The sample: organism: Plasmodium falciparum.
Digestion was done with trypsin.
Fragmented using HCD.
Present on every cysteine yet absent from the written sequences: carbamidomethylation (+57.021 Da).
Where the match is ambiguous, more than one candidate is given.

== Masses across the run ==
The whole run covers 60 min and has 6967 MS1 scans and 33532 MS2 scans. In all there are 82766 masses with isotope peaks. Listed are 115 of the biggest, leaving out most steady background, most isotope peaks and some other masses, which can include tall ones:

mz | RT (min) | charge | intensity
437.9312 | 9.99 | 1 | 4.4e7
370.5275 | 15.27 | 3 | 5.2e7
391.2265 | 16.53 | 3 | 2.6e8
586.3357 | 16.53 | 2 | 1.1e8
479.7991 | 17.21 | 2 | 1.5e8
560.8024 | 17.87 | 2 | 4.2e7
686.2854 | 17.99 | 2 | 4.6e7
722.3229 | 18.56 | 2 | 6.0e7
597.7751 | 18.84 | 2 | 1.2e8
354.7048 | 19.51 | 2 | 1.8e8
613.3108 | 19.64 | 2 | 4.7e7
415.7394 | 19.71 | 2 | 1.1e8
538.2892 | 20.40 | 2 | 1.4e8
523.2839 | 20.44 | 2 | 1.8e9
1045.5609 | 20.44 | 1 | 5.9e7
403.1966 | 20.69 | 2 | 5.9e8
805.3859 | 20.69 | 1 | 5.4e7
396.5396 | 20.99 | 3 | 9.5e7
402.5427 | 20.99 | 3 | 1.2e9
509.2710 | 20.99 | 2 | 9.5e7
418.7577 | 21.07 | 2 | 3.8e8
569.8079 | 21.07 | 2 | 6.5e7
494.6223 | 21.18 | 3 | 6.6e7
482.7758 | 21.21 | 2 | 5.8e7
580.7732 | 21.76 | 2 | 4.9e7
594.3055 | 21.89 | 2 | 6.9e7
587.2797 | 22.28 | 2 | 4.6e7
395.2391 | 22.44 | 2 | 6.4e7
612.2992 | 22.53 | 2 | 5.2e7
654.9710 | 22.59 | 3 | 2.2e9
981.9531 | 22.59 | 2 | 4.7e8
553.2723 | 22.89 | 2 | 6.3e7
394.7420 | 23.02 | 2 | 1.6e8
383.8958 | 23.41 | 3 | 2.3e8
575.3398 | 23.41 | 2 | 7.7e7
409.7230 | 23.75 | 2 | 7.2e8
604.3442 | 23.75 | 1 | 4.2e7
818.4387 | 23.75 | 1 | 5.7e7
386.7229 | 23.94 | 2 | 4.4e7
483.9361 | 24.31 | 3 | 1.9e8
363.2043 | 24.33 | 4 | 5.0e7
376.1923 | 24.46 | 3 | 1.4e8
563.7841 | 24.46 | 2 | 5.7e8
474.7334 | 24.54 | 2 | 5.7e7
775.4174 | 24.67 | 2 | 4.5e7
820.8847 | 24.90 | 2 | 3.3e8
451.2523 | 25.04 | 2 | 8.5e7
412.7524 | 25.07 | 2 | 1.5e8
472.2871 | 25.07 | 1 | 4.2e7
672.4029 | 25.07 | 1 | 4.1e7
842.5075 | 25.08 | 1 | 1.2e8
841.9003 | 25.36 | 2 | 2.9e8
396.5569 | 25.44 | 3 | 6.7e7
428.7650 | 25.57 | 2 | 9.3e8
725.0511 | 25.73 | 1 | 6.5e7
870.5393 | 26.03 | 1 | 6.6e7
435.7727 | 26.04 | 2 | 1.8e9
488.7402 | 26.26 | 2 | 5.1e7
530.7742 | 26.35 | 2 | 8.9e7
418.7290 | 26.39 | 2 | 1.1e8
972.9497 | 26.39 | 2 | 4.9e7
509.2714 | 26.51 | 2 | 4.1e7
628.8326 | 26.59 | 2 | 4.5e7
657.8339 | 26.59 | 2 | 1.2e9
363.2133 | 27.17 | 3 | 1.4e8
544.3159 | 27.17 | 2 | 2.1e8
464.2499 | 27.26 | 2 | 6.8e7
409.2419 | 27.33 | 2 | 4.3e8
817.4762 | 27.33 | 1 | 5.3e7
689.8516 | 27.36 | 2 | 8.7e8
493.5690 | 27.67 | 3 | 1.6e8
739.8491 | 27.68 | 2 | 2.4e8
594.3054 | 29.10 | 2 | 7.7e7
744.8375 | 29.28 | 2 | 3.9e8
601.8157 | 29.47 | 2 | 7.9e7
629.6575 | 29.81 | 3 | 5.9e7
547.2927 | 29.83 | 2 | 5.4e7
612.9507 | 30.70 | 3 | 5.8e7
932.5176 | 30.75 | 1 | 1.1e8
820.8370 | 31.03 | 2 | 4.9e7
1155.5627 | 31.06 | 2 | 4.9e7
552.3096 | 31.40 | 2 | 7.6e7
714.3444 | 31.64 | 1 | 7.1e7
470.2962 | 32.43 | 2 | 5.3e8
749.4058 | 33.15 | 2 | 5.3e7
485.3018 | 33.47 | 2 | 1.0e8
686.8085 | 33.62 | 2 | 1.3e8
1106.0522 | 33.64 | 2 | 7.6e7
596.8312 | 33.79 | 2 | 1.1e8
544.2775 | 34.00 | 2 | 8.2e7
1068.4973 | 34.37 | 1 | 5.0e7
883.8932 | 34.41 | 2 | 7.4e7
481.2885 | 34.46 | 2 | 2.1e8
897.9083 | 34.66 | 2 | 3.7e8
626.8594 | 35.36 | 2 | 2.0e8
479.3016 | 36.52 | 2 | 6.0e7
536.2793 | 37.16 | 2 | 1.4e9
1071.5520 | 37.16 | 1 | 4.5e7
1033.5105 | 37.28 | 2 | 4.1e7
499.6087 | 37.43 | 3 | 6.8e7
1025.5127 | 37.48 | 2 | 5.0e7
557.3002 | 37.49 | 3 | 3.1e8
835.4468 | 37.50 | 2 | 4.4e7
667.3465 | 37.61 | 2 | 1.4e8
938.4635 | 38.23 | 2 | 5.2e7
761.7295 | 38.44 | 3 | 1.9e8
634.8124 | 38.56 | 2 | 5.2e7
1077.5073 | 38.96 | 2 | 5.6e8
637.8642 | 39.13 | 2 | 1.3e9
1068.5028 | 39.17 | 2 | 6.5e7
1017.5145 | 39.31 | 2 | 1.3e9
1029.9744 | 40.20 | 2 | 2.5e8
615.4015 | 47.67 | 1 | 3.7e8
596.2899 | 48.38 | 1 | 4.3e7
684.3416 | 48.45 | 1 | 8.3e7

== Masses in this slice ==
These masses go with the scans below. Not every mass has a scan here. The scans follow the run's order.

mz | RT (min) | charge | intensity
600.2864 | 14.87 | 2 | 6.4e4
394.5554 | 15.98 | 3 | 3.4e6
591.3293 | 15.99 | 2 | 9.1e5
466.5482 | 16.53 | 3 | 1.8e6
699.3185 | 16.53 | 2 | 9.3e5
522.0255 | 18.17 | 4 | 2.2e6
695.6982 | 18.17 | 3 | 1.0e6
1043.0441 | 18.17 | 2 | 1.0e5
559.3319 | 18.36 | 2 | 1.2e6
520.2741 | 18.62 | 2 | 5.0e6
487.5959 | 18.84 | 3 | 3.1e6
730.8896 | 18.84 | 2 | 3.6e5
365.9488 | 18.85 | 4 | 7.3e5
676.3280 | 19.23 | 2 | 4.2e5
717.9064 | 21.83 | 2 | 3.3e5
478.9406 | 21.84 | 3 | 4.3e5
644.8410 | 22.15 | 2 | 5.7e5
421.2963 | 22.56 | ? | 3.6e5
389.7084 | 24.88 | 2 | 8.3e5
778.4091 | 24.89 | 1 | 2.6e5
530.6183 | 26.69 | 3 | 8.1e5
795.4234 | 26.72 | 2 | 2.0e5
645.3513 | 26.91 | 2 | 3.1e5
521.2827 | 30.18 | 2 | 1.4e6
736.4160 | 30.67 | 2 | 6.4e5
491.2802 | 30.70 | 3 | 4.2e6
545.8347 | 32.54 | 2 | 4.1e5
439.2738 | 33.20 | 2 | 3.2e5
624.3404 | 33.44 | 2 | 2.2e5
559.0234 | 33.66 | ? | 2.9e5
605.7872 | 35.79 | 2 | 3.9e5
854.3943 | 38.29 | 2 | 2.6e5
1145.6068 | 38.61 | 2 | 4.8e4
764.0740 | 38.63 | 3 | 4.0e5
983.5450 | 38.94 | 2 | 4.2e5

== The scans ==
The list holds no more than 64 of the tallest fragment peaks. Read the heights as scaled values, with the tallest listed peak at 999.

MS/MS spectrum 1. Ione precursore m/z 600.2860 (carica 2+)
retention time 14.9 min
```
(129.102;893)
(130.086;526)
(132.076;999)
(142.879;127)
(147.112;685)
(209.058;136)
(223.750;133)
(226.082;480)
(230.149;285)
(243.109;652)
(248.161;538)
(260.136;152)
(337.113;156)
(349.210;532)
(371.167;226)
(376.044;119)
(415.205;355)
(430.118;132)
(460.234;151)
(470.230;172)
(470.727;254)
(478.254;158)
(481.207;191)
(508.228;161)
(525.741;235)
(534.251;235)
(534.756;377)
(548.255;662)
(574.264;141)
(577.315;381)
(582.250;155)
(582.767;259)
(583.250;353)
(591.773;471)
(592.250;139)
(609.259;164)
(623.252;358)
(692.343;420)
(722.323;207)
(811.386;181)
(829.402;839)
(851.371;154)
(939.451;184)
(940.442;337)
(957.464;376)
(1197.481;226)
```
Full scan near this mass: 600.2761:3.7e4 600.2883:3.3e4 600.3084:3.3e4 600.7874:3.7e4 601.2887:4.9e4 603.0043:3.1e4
Assignment: NQQHDVETTK
ID confidence: secure, 99%
Peak annotations: y1+ at 147.11 | y2+ at 248.16 | y3+ at 349.21 | y4+ at 478.25 | y5+ at 577.32 | y6+ at 692.34 | y7+ at 829.40 | y7++ at 415.21 | y8+ at 957.46 | b2+ at 243.11 | b3+ at 371.17 | b4+ at 508.23 | b5+ at 623.25 | b6+ at 722.32 | b7+ at 851.37 | y1-H2O+ at 129.10 | y1-NH3+ at 130.09 | y2-H2O+ at 230.15 | y4-H2O+ at 460.23 | y7-H2O+ at 811.39 | y8-H2O+ at 939.45 | y8-NH3+ at 940.44 | y8-H2O++ at 470.23 | y8-NH3++ at 470.73 | y9-H2O++ at 534.25 | y9-NH3++ at 534.76 | b2-NH3+ at 226.08 | precursor-NH3++ at 591.77 | HDVE internal at 481.21

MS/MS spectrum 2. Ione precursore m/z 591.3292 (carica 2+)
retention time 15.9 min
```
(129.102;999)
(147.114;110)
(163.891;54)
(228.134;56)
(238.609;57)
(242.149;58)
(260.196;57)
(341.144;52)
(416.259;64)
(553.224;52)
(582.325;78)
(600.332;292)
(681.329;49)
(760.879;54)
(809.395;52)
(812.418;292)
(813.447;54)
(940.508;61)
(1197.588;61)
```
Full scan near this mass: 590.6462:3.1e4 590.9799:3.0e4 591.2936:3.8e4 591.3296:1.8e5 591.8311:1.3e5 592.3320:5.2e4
Assignment: [+42.0106]-AKKPDPNEIK
ID confidence: secure, 99%
Peak annotations: y1+ at 147.11 | y2+ at 260.20 | y5+ at 600.33 | y7+ at 812.42 | y8+ at 940.51 | b2+ at 242.15 | b5+ at 582.33 | y1-H2O+ at 129.10 | PNE internal at 341.14 | PDPNE internal at 553.22

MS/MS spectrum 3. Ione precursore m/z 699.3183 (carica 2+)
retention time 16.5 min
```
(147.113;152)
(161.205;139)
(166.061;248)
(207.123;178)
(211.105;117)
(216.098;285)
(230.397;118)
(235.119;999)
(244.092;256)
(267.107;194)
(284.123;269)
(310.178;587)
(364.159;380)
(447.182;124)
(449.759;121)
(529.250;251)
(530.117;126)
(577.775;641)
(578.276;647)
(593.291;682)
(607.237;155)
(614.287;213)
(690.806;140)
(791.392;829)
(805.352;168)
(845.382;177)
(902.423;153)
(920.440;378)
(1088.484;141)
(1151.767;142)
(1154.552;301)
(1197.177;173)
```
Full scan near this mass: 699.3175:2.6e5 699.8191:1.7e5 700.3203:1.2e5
Assignment: NEPHEPTPGEYK
ID confidence: secure, 99%
Peak annotations: y1+ at 147.11 | y2+ at 310.18 | y5+ at 593.29 | y7+ at 791.39 | y8+ at 920.44 | y9++ at 529.25 | y10+ at 1154.55 | y10++ at 577.78 | b2+ at 244.09 | b5+ at 607.24 | b7+ at 805.35 | b10+ at 1088.48 | y8-H2O+ at 902.42 | a2+ at 216.10 | precursor-NH3++ at 690.81 | PH-CO internal at 207.12 | PH internal at 235.12 | HE internal at 267.11 | PGE internal at 284.12 | EPH internal at 364.16 | y10++ isotope at 578.28

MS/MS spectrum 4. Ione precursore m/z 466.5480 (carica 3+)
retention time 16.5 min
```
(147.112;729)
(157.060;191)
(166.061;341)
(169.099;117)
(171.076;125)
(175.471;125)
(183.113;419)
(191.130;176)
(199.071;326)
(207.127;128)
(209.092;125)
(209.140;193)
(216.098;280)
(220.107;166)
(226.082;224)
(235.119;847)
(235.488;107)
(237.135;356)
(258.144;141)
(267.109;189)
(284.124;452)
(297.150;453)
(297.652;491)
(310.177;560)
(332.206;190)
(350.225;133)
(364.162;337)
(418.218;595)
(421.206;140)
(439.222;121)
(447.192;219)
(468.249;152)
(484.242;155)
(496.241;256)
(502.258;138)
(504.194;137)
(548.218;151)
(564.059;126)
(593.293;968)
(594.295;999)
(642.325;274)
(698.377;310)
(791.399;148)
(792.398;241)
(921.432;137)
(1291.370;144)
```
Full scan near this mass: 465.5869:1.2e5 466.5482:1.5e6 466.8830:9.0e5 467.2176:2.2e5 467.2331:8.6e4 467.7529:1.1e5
The same neutral mass as scan 3, in a different charge state and at about the same time. Recurring here: that scan's y1+, y2+, y5+ and y7+.
Assignment: NEPHEPTPGEYK
ID confidence: secure, 99%
Peak annotations: y1+ at 147.11 | y2+ at 310.18 | y3+ at 439.22 | y4+ at 496.24 | y5+ at 593.29 | y5++ at 297.15 | y7+ at 791.40 | y3-H2O+ at 421.21 | b2-H2O+ at 226.08 | a2+ at 216.10 | PGE internal at 284.12 | EPH internal at 364.16

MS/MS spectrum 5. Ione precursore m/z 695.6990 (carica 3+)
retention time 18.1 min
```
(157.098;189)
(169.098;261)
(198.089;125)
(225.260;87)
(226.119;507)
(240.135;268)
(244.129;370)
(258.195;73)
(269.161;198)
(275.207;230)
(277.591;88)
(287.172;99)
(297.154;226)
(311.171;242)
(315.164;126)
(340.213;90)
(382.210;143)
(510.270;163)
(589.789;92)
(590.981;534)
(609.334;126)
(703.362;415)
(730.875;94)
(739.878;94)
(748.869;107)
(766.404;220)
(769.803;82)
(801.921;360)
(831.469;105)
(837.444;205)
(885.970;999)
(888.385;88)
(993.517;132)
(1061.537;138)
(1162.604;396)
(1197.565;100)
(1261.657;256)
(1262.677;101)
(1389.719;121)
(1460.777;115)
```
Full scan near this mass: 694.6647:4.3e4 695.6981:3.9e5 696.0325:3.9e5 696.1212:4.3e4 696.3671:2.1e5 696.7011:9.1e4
Assignment: VGSAPAAAAQVTTEKPSEDKK
ID confidence: secure, 99%
Peak annotations: y2+ at 275.21 | y6+ at 703.36 | y7+ at 831.47 | y9+ at 1061.54 | y10+ at 1162.60 | y11+ at 1261.66 | y12+ at 1389.72 | y13+ at 1460.78 | y13++ at 730.88 | y14++ at 766.40 | y15++ at 801.92 | y16++ at 837.44 | y17++ at 885.97 | y20++ at 993.52 | b2+ at 157.10 | b3+ at 244.13 | b4+ at 315.16 | b3-H2O+ at 226.12 | b4-H2O+ at 297.15 | a4+ at 287.17 | AP internal at 169.10 | APA internal at 240.14 | APAA internal at 311.17 | PAAAA internal at 382.21 | PAAAAQ internal at 510.27

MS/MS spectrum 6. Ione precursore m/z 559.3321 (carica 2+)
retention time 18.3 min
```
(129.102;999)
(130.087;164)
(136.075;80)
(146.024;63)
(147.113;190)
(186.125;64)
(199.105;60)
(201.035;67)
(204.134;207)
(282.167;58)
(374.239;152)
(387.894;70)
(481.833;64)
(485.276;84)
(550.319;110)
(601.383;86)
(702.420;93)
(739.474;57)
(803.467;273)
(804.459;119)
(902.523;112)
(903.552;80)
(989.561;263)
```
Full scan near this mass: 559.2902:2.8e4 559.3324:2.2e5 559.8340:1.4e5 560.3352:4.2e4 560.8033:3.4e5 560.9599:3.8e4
Assignment: KSVTTVQGLGK
ID confidence: secure, 99%
Peak annotations: y1+ at 147.11 | y2+ at 204.13 | y4+ at 374.24 | y7+ at 702.42 | y8+ at 803.47 | y9+ at 902.52 | y10+ at 989.56 | y1-H2O+ at 129.10 | y1-NH3+ at 130.09 | y2-H2O+ at 186.13 | y5-NH3+ at 485.28 | b2-NH3+ at 199.11 | precursor-H2O++ at 550.32

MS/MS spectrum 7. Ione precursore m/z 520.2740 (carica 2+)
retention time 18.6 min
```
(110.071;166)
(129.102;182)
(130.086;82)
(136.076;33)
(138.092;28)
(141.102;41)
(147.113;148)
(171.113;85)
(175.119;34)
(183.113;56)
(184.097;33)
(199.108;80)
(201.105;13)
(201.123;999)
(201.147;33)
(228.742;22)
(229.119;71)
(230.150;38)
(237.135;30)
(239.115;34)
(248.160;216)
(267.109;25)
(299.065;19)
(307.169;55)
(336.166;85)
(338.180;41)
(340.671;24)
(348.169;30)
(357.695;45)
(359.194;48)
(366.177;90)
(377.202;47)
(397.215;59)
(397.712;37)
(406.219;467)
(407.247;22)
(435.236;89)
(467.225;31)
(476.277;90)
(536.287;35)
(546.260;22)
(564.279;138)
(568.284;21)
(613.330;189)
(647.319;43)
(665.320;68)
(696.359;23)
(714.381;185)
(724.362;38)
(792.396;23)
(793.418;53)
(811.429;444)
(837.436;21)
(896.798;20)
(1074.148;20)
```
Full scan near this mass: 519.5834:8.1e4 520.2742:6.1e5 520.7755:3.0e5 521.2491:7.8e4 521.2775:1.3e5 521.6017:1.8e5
Assignment: DLPTHVETK
ID confidence: secure, 99%
Peak annotations: y1+ at 147.11 | y2+ at 248.16 | y3+ at 377.20 | y4+ at 476.28 | y5+ at 613.33 | y5++ at 307.17 | y6+ at 714.38 | y6++ at 357.70 | y7+ at 811.43 | y7++ at 406.22 | b2+ at 229.12 | b5+ at 564.28 | b7+ at 792.40 | y1-H2O+ at 129.10 | y1-NH3+ at 130.09 | y2-H2O+ at 230.15 | y3-H2O+ at 359.19 | y6-H2O+ at 696.36 | y7-H2O+ at 793.42 | y7-H2O++ at 397.22 | y7-NH3++ at 397.71 | b5-H2O+ at 546.26 | a2+ at 201.12 | a5+ at 536.29 | PT-CO internal at 171.11 | PT internal at 199.11 | HV internal at 237.14 | TH internal at 239.12 | PTH internal at 336.17 | THV internal at 338.18 | HVE-H2O internal at 348.17 | HVE internal at 366.18 | PTHV internal at 435.24 | THVE internal at 467.23 | Imm-H at 110.07

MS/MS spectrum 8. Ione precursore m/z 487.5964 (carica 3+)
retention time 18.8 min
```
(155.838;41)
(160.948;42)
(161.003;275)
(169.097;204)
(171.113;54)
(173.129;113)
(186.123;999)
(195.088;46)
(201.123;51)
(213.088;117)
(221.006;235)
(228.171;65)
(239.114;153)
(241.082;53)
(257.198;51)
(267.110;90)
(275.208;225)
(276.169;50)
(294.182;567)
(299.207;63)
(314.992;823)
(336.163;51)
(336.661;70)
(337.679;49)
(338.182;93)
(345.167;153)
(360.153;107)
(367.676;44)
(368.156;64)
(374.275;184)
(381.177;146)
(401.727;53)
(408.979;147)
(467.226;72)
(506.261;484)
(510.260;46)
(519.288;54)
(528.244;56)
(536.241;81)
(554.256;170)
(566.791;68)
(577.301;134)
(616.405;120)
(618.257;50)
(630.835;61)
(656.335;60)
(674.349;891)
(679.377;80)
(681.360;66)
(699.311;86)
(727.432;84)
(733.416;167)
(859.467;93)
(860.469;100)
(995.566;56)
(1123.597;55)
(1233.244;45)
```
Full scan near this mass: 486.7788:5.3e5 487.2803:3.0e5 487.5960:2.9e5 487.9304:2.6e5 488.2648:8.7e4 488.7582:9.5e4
Assignment: VTHESYQELVKK
ID confidence: secure, 99%
Peak annotations: y2+ at 275.21 | y3+ at 374.28 | y5+ at 616.41 | y9+ at 1123.60 | y10++ at 630.84 | y11++ at 681.36 | b2+ at 201.12 | b3+ at 338.18 | b4+ at 467.23 | b5+ at 554.26 | y2-H2O+ at 257.20 | y6-NH3+ at 727.43 | b5-H2O+ at 536.24 | b6-H2O+ at 699.31 | a2+ at 173.13

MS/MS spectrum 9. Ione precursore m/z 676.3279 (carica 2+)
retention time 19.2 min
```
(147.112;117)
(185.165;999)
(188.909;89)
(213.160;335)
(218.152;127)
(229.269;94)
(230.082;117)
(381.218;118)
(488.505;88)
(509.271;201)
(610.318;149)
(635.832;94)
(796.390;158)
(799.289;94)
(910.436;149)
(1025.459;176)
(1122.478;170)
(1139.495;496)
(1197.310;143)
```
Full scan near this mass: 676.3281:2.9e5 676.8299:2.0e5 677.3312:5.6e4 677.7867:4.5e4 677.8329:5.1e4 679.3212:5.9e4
Assignment: VINDNDATQYAK
ID confidence: secure, 99%
Peak annotations: y1+ at 147.11 | y2+ at 218.15 | y3+ at 381.22 | y4+ at 509.27 | y5+ at 610.32 | y7+ at 796.39 | y8+ at 910.44 | y9+ at 1025.46 | y10+ at 1139.50 | b2+ at 213.16 | y10-NH3+ at 1122.48 | a2+ at 185.17

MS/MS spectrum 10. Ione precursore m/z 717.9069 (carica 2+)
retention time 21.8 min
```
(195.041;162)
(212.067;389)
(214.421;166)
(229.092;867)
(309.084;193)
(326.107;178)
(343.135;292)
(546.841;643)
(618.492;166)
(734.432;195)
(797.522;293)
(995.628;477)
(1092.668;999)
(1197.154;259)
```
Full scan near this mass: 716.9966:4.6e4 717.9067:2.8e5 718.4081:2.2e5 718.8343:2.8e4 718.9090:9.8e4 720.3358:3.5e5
Assignment: NNNPPTPVNKVIK
ID confidence: probable, 90%
Peak annotations: y7+ at 797.52 | y9+ at 995.63 | y10+ at 1092.67 | y10++ at 546.84 | b2+ at 229.09 | b3+ at 343.14 | b2-NH3+ at 212.07 | b3-NH3+ at 326.11

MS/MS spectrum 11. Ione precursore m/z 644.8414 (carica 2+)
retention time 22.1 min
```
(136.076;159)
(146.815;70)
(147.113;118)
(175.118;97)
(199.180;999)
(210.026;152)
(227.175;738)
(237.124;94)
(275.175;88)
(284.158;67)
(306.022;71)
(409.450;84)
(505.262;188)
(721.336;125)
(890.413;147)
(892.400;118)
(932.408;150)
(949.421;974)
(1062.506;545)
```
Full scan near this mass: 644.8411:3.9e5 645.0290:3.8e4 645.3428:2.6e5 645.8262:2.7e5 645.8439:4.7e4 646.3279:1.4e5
Assignment: ILIGGNSETEQK
ID confidence: secure, 99%
Peak annotations: y1+ at 147.11 | y2+ at 275.18 | y4+ at 505.26 | y6+ at 721.34 | y8+ at 892.40 | y9+ at 949.42 | y10+ at 1062.51 | b2+ at 227.18 | a2+ at 199.18

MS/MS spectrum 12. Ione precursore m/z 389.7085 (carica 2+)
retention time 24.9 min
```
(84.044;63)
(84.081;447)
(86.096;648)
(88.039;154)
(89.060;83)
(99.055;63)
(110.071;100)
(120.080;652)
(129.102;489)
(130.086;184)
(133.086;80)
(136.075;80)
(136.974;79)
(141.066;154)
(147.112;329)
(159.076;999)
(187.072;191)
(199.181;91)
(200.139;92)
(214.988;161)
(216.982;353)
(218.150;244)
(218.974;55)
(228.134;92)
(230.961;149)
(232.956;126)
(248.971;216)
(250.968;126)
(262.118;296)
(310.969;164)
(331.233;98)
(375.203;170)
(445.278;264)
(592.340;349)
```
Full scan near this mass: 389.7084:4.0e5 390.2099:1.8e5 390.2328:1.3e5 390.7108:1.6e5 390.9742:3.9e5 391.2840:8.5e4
Assignment: DAFNLAK
ID confidence: secure, 98%
Peak annotations: y1+ at 147.11 | y2+ at 218.15 | y3+ at 331.23 | y4+ at 445.28 | y5+ at 592.34 | b2+ at 187.07 | y1-H2O+ at 129.10 | y1-NH3+ at 130.09 | y2-H2O+ at 200.14 | a1+ at 88.04 | a2+ at 159.08 | NL internal at 228.13 | FN internal at 262.12 | FNL internal at 375.20 | Imm-K-NH3 at 84.08 | Imm-L/I at 86.10 | Imm-F at 120.08

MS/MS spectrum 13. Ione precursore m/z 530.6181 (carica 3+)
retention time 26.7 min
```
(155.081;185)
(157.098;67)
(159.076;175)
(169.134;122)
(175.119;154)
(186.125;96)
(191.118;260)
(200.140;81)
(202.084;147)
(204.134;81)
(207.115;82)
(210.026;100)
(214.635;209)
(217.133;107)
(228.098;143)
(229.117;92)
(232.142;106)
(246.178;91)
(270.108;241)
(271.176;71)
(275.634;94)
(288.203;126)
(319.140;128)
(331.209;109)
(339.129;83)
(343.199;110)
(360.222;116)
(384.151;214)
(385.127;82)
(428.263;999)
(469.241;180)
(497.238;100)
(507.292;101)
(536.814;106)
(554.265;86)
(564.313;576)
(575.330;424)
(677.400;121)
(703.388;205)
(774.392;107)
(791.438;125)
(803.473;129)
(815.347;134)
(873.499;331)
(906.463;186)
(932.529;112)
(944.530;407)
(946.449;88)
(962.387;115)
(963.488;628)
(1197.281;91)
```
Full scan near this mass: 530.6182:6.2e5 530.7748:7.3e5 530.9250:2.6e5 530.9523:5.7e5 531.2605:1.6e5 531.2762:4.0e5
Assignment: GTSNSAKAGLQFPVGR
ID confidence: secure, 99%
Peak annotations: y1+ at 175.12 | y2+ at 232.14 | y3+ at 331.21 | y4+ at 428.26 | y4++ at 214.64 | y5+ at 575.33 | y6+ at 703.39 | y8+ at 873.50 | y9+ at 944.53 | y10++ at 536.81 | b2+ at 159.08 | b3-H2O+ at 228.10 | AKA internal at 271.18

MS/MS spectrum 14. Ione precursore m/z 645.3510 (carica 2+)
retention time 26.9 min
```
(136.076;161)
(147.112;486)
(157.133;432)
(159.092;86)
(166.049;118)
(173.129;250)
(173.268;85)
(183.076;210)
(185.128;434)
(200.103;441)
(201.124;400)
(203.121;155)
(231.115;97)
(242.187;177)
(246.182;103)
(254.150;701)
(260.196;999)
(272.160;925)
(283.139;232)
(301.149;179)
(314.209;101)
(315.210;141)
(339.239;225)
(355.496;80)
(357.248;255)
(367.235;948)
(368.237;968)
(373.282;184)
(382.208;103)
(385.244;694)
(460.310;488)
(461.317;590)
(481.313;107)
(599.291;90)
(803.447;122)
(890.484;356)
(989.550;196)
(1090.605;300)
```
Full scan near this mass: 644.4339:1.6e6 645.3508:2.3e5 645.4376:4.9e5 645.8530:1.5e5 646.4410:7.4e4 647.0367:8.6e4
Assignment: AQTVSSIEVEVK
ID confidence: secure, 99%
Peak annotations: y1+ at 147.11 | y2+ at 246.18 | y7+ at 803.45 | y8+ at 890.48 | y9+ at 989.55 | y10+ at 1090.61 | b2+ at 200.10 | b3+ at 301.15 | b2-NH3+ at 183.08 | b3-H2O+ at 283.14 | b4-H2O+ at 382.21

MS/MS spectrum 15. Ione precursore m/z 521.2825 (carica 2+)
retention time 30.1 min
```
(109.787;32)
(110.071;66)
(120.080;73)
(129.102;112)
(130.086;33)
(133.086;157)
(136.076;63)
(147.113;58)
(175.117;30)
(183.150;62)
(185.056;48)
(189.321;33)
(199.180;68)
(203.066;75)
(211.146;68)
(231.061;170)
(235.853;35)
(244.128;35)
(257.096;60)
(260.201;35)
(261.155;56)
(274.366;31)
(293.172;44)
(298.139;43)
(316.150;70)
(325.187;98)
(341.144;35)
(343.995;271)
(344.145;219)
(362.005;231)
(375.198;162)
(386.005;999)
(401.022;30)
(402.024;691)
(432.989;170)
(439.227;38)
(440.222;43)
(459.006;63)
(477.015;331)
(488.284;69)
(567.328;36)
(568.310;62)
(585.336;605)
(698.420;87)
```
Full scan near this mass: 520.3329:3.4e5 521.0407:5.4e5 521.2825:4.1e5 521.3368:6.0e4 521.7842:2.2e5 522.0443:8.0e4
Assignment: DDLLPLNNK
ID confidence: secure, 99%
Peak annotations: y1+ at 147.11 | y2+ at 261.16 | y3+ at 375.20 | y4+ at 488.28 | y5+ at 585.34 | y5++ at 293.17 | y6+ at 698.42 | b2+ at 231.06 | b3+ at 344.15 | y1-H2O+ at 129.10 | y1-NH3+ at 130.09 | y2-NH3+ at 244.13 | y5-NH3+ at 568.31 | a2+ at 203.07 | a3+ at 316.15 | PLN internal at 325.19 | PLNN internal at 439.23

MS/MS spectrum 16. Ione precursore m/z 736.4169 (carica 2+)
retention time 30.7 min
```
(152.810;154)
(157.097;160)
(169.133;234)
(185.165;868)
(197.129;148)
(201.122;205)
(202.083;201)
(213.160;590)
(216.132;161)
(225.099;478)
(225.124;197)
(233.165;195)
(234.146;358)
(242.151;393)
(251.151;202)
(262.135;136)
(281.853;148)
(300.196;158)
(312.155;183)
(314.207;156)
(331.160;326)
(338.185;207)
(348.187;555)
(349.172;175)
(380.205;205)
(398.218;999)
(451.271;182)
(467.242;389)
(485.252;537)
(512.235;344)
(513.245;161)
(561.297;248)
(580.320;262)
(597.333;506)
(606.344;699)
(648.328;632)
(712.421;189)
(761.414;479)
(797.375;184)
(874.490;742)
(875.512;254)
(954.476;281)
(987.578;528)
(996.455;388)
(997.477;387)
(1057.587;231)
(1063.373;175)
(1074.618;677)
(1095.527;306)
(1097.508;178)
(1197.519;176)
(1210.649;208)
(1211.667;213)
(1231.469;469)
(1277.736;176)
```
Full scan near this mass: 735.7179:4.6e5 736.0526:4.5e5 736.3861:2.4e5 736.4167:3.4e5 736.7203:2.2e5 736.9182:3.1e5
Assignment: FLHSIIISNVNSK
ID confidence: secure, 99%
Peak annotations: y2+ at 234.15 | y3+ at 348.19 | y5+ at 561.30 | y6+ at 648.33 | y7+ at 761.41 | y8+ at 874.49 | y9+ at 987.58 | y10+ at 1074.62 | y11+ at 1211.67 | y11++ at 606.34 | b3+ at 398.22 | b4+ at 485.25 | y2-H2O+ at 216.13 | y3-NH3+ at 331.16 | y10-NH3+ at 1057.59 | y11-H2O++ at 597.33 | b3-H2O+ at 380.21 | b4-H2O+ at 467.24 | b5-H2O+ at 580.32 | a2+ at 233.17 | SI internal at 201.12 | SN internal at 202.08 | HS internal at 225.10 | LH internal at 251.15 | SII internal at 314.21 | LHS internal at 338.19
Likely interfering peptide: VLSPVDSGNKLVAEGNLYSDK, 3+, precursor 735.72. Ions: b2+ at 213.16 | y3+ at 349.17 | y4+ at 512.24 | y9+ at 996.46 | y10+ at 1095.53

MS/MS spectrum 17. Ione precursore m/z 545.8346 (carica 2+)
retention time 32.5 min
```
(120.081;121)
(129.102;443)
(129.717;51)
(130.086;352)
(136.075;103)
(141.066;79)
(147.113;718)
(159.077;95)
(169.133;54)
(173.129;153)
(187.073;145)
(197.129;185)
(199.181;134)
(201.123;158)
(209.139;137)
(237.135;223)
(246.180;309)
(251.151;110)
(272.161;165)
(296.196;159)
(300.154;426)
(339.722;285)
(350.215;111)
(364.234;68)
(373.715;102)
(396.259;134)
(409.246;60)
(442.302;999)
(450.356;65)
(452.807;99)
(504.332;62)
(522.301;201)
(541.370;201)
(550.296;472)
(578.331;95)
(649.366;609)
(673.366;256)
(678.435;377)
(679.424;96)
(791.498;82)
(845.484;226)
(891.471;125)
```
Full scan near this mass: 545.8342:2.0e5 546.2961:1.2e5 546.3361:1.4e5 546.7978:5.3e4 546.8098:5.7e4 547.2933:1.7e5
Assignment: ADLLHVPVVK
ID confidence: secure, 99%
Peak annotations: y1+ at 147.11 | y2+ at 246.18 | y4+ at 442.30 | y5+ at 541.37 | y6+ at 678.44 | y6++ at 339.72 | y7+ at 791.50 | y7++ at 396.26 | y8++ at 452.81 | b2+ at 187.07 | b3+ at 300.15 | b5+ at 550.30 | b6+ at 649.37 | b7++ at 373.72 | b8+ at 845.48 | y1-H2O+ at 129.10 | y1-NH3+ at 130.09 | a2+ at 159.08 | a3+ at 272.16 | a5+ at 522.30 | VP-CO internal at 169.13 | VP internal at 197.13 | HV-CO internal at 209.14 | HV internal at 237.14 | LH internal at 251.15 | VPV internal at 296.20 | LLH internal at 364.23

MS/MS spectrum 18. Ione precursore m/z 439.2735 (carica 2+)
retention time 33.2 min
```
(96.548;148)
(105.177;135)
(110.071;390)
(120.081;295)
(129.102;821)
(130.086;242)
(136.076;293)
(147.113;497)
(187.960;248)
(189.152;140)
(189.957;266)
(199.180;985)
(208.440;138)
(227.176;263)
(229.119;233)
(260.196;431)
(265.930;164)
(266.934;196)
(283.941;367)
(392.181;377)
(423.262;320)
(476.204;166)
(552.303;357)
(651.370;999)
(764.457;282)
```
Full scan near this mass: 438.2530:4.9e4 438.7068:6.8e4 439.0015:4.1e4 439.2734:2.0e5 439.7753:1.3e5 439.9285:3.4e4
Assignment: LLVEYLK
ID confidence: uncertain, 60%
Runners-up: IIEVYLK (outside chance, 35%)
Different peptides fit this precursor.
Peak annotations for the leading candidate: y1+ at 147.11 | y2+ at 260.20 | y3+ at 423.26 | y4+ at 552.30 | y5+ at 651.37 | y6+ at 764.46 | b2+ at 227.18 | y1-H2O+ at 129.10 | y1-NH3+ at 130.09 | a2+ at 199.18 | VE internal at 229.12 | VEY internal at 392.18 | Imm-Y at 136.08

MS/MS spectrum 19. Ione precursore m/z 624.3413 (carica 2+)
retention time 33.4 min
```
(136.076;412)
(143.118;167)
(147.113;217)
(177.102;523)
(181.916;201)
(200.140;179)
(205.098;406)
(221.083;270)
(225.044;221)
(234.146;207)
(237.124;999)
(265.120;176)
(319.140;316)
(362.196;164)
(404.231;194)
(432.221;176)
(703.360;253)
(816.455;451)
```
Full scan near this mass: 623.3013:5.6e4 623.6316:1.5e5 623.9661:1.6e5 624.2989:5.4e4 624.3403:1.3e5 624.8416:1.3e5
Assignment: GFNILLNNQSK
ID confidence: secure, 99%
Peak annotations: y1+ at 147.11 | y2+ at 234.15 | y7+ at 816.46 | b2+ at 205.10 | b3+ at 319.14 | b4+ at 432.22 | a2+ at 177.10 | a4+ at 404.23

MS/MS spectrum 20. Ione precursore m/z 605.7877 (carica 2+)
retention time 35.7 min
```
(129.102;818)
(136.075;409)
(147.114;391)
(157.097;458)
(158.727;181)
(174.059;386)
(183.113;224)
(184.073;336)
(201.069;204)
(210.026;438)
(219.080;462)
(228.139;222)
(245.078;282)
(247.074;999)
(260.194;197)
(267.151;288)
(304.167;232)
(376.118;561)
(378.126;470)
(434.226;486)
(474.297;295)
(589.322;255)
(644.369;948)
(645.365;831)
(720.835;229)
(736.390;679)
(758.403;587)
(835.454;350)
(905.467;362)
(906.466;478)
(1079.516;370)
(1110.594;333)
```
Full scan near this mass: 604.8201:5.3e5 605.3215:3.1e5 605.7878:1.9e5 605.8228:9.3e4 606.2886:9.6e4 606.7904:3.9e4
Assignment: MDEVFDDVLK
ID confidence: secure, 99%
Peak annotations: y1+ at 147.11 | y2+ at 260.19 | y4+ at 474.30 | y5+ at 589.32 | y6+ at 736.39 | y7+ at 835.45 | y9+ at 1079.52 | b2+ at 247.07 | b3+ at 376.12 | y1-H2O+ at 129.10 | a2+ at 219.08

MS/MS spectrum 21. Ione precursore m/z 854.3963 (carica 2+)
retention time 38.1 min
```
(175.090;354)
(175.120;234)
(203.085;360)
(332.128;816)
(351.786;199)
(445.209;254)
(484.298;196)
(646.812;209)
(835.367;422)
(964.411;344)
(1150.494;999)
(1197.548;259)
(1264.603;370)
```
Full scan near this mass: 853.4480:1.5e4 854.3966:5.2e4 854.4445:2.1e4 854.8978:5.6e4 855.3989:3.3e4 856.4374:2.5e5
Assignment: AMEIIWEATMNNER
ID confidence: secure, 99%
Peak annotations: y1+ at 175.12 | y7+ at 835.37 | y8+ at 964.41 | y9+ at 1150.49 | b2+ at 203.09 | b3+ at 332.13 | b4+ at 445.21 | a2+ at 175.09

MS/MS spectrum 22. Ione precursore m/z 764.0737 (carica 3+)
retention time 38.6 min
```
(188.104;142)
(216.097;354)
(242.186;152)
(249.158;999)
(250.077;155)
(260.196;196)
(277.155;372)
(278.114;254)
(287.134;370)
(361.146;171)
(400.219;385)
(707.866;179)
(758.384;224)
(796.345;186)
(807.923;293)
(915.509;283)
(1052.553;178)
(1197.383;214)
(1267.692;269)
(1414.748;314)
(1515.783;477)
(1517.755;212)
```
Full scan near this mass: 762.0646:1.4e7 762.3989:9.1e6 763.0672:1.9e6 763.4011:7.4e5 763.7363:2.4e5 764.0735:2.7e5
Assignment: IYNTALVTFNTHEEALNVLK
ID confidence: probable, 90%
Peak annotations: y2+ at 260.20 | y8+ at 915.51 | y9+ at 1052.55 | y12+ at 1414.75 | y12++ at 707.87 | y13+ at 1515.78 | y13++ at 758.38 | y14++ at 807.92 | b2+ at 277.16 | y2-H2O+ at 242.19 | a2+ at 249.16 | NT-CO internal at 188.10 | NT internal at 216.10 | YN internal at 278.11 | NTA internal at 287.13 | NTAL internal at 400.22

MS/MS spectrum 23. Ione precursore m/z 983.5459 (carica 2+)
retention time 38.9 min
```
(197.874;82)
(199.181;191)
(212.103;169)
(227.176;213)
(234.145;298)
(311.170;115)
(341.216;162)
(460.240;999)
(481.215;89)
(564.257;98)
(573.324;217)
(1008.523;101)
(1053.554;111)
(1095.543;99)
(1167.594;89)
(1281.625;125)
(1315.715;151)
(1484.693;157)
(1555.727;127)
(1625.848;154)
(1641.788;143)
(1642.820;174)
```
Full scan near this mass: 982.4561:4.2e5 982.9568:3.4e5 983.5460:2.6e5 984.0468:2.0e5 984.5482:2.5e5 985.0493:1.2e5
Assignment: LINPNVNSDSLIIIPESK
ID confidence: probable, 90%
Peak annotations: y2+ at 234.15 | y4+ at 460.24 | y5+ at 573.32 | y12+ at 1315.72 | y15+ at 1625.85 | b2+ at 227.18 | b3+ at 341.22 | b11+ at 1167.59 | a2+ at 199.18 | NP internal at 212.10 | PNV internal at 311.17

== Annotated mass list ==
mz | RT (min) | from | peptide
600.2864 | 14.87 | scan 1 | NQQHDVETTK
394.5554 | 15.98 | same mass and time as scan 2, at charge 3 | [+42.0106]-AKKPDPNEIK
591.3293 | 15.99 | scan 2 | [+42.0106]-AKKPDPNEIK
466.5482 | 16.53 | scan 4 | NEPHEPTPGEYK
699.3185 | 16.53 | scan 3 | NEPHEPTPGEYK
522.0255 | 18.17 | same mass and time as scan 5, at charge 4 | VGSAPAAAAQVTTEKPSEDKK
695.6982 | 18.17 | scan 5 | VGSAPAAAAQVTTEKPSEDKK
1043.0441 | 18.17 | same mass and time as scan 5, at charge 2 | VGSAPAAAAQVTTEKPSEDKK
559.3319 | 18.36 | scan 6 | KSVTTVQGLGK
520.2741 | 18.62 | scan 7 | DLPTHVETK
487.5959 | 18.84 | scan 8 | VTHESYQELVKK
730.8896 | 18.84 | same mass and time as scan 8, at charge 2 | VTHESYQELVKK
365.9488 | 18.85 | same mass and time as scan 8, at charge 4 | VTHESYQELVKK
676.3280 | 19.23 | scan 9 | VINDNDATQYAK
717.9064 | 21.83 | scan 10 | NNNPPTPVNKVIK
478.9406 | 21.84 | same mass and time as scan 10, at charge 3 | NNNPPTPVNKVIK
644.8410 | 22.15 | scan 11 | ILIGGNSETEQK
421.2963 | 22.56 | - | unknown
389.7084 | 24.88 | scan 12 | DAFNLAK
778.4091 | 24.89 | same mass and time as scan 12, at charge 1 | DAFNLAK
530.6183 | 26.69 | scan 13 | GTSNSAKAGLQFPVGR
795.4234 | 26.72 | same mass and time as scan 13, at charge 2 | GTSNSAKAGLQFPVGR
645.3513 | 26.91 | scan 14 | AQTVSSIEVEVK
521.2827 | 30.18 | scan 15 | DDLLPLNNK
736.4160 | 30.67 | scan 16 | FLHSIIISNVNSK
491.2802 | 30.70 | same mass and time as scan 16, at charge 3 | FLHSIIISNVNSK
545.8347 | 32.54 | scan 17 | ADLLHVPVVK
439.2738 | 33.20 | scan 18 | LLVEYLK (uncertain)
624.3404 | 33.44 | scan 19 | GFNILLNNQSK
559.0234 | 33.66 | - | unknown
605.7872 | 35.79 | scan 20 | MDEVFDDVLK
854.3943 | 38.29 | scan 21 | AMEIIWEATMNNER
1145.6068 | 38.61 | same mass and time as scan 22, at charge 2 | IYNTALVTFNTHEEALNVLK
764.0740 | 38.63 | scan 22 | IYNTALVTFNTHEEALNVLK
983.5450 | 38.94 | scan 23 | LINPNVNSDSLIIIPESK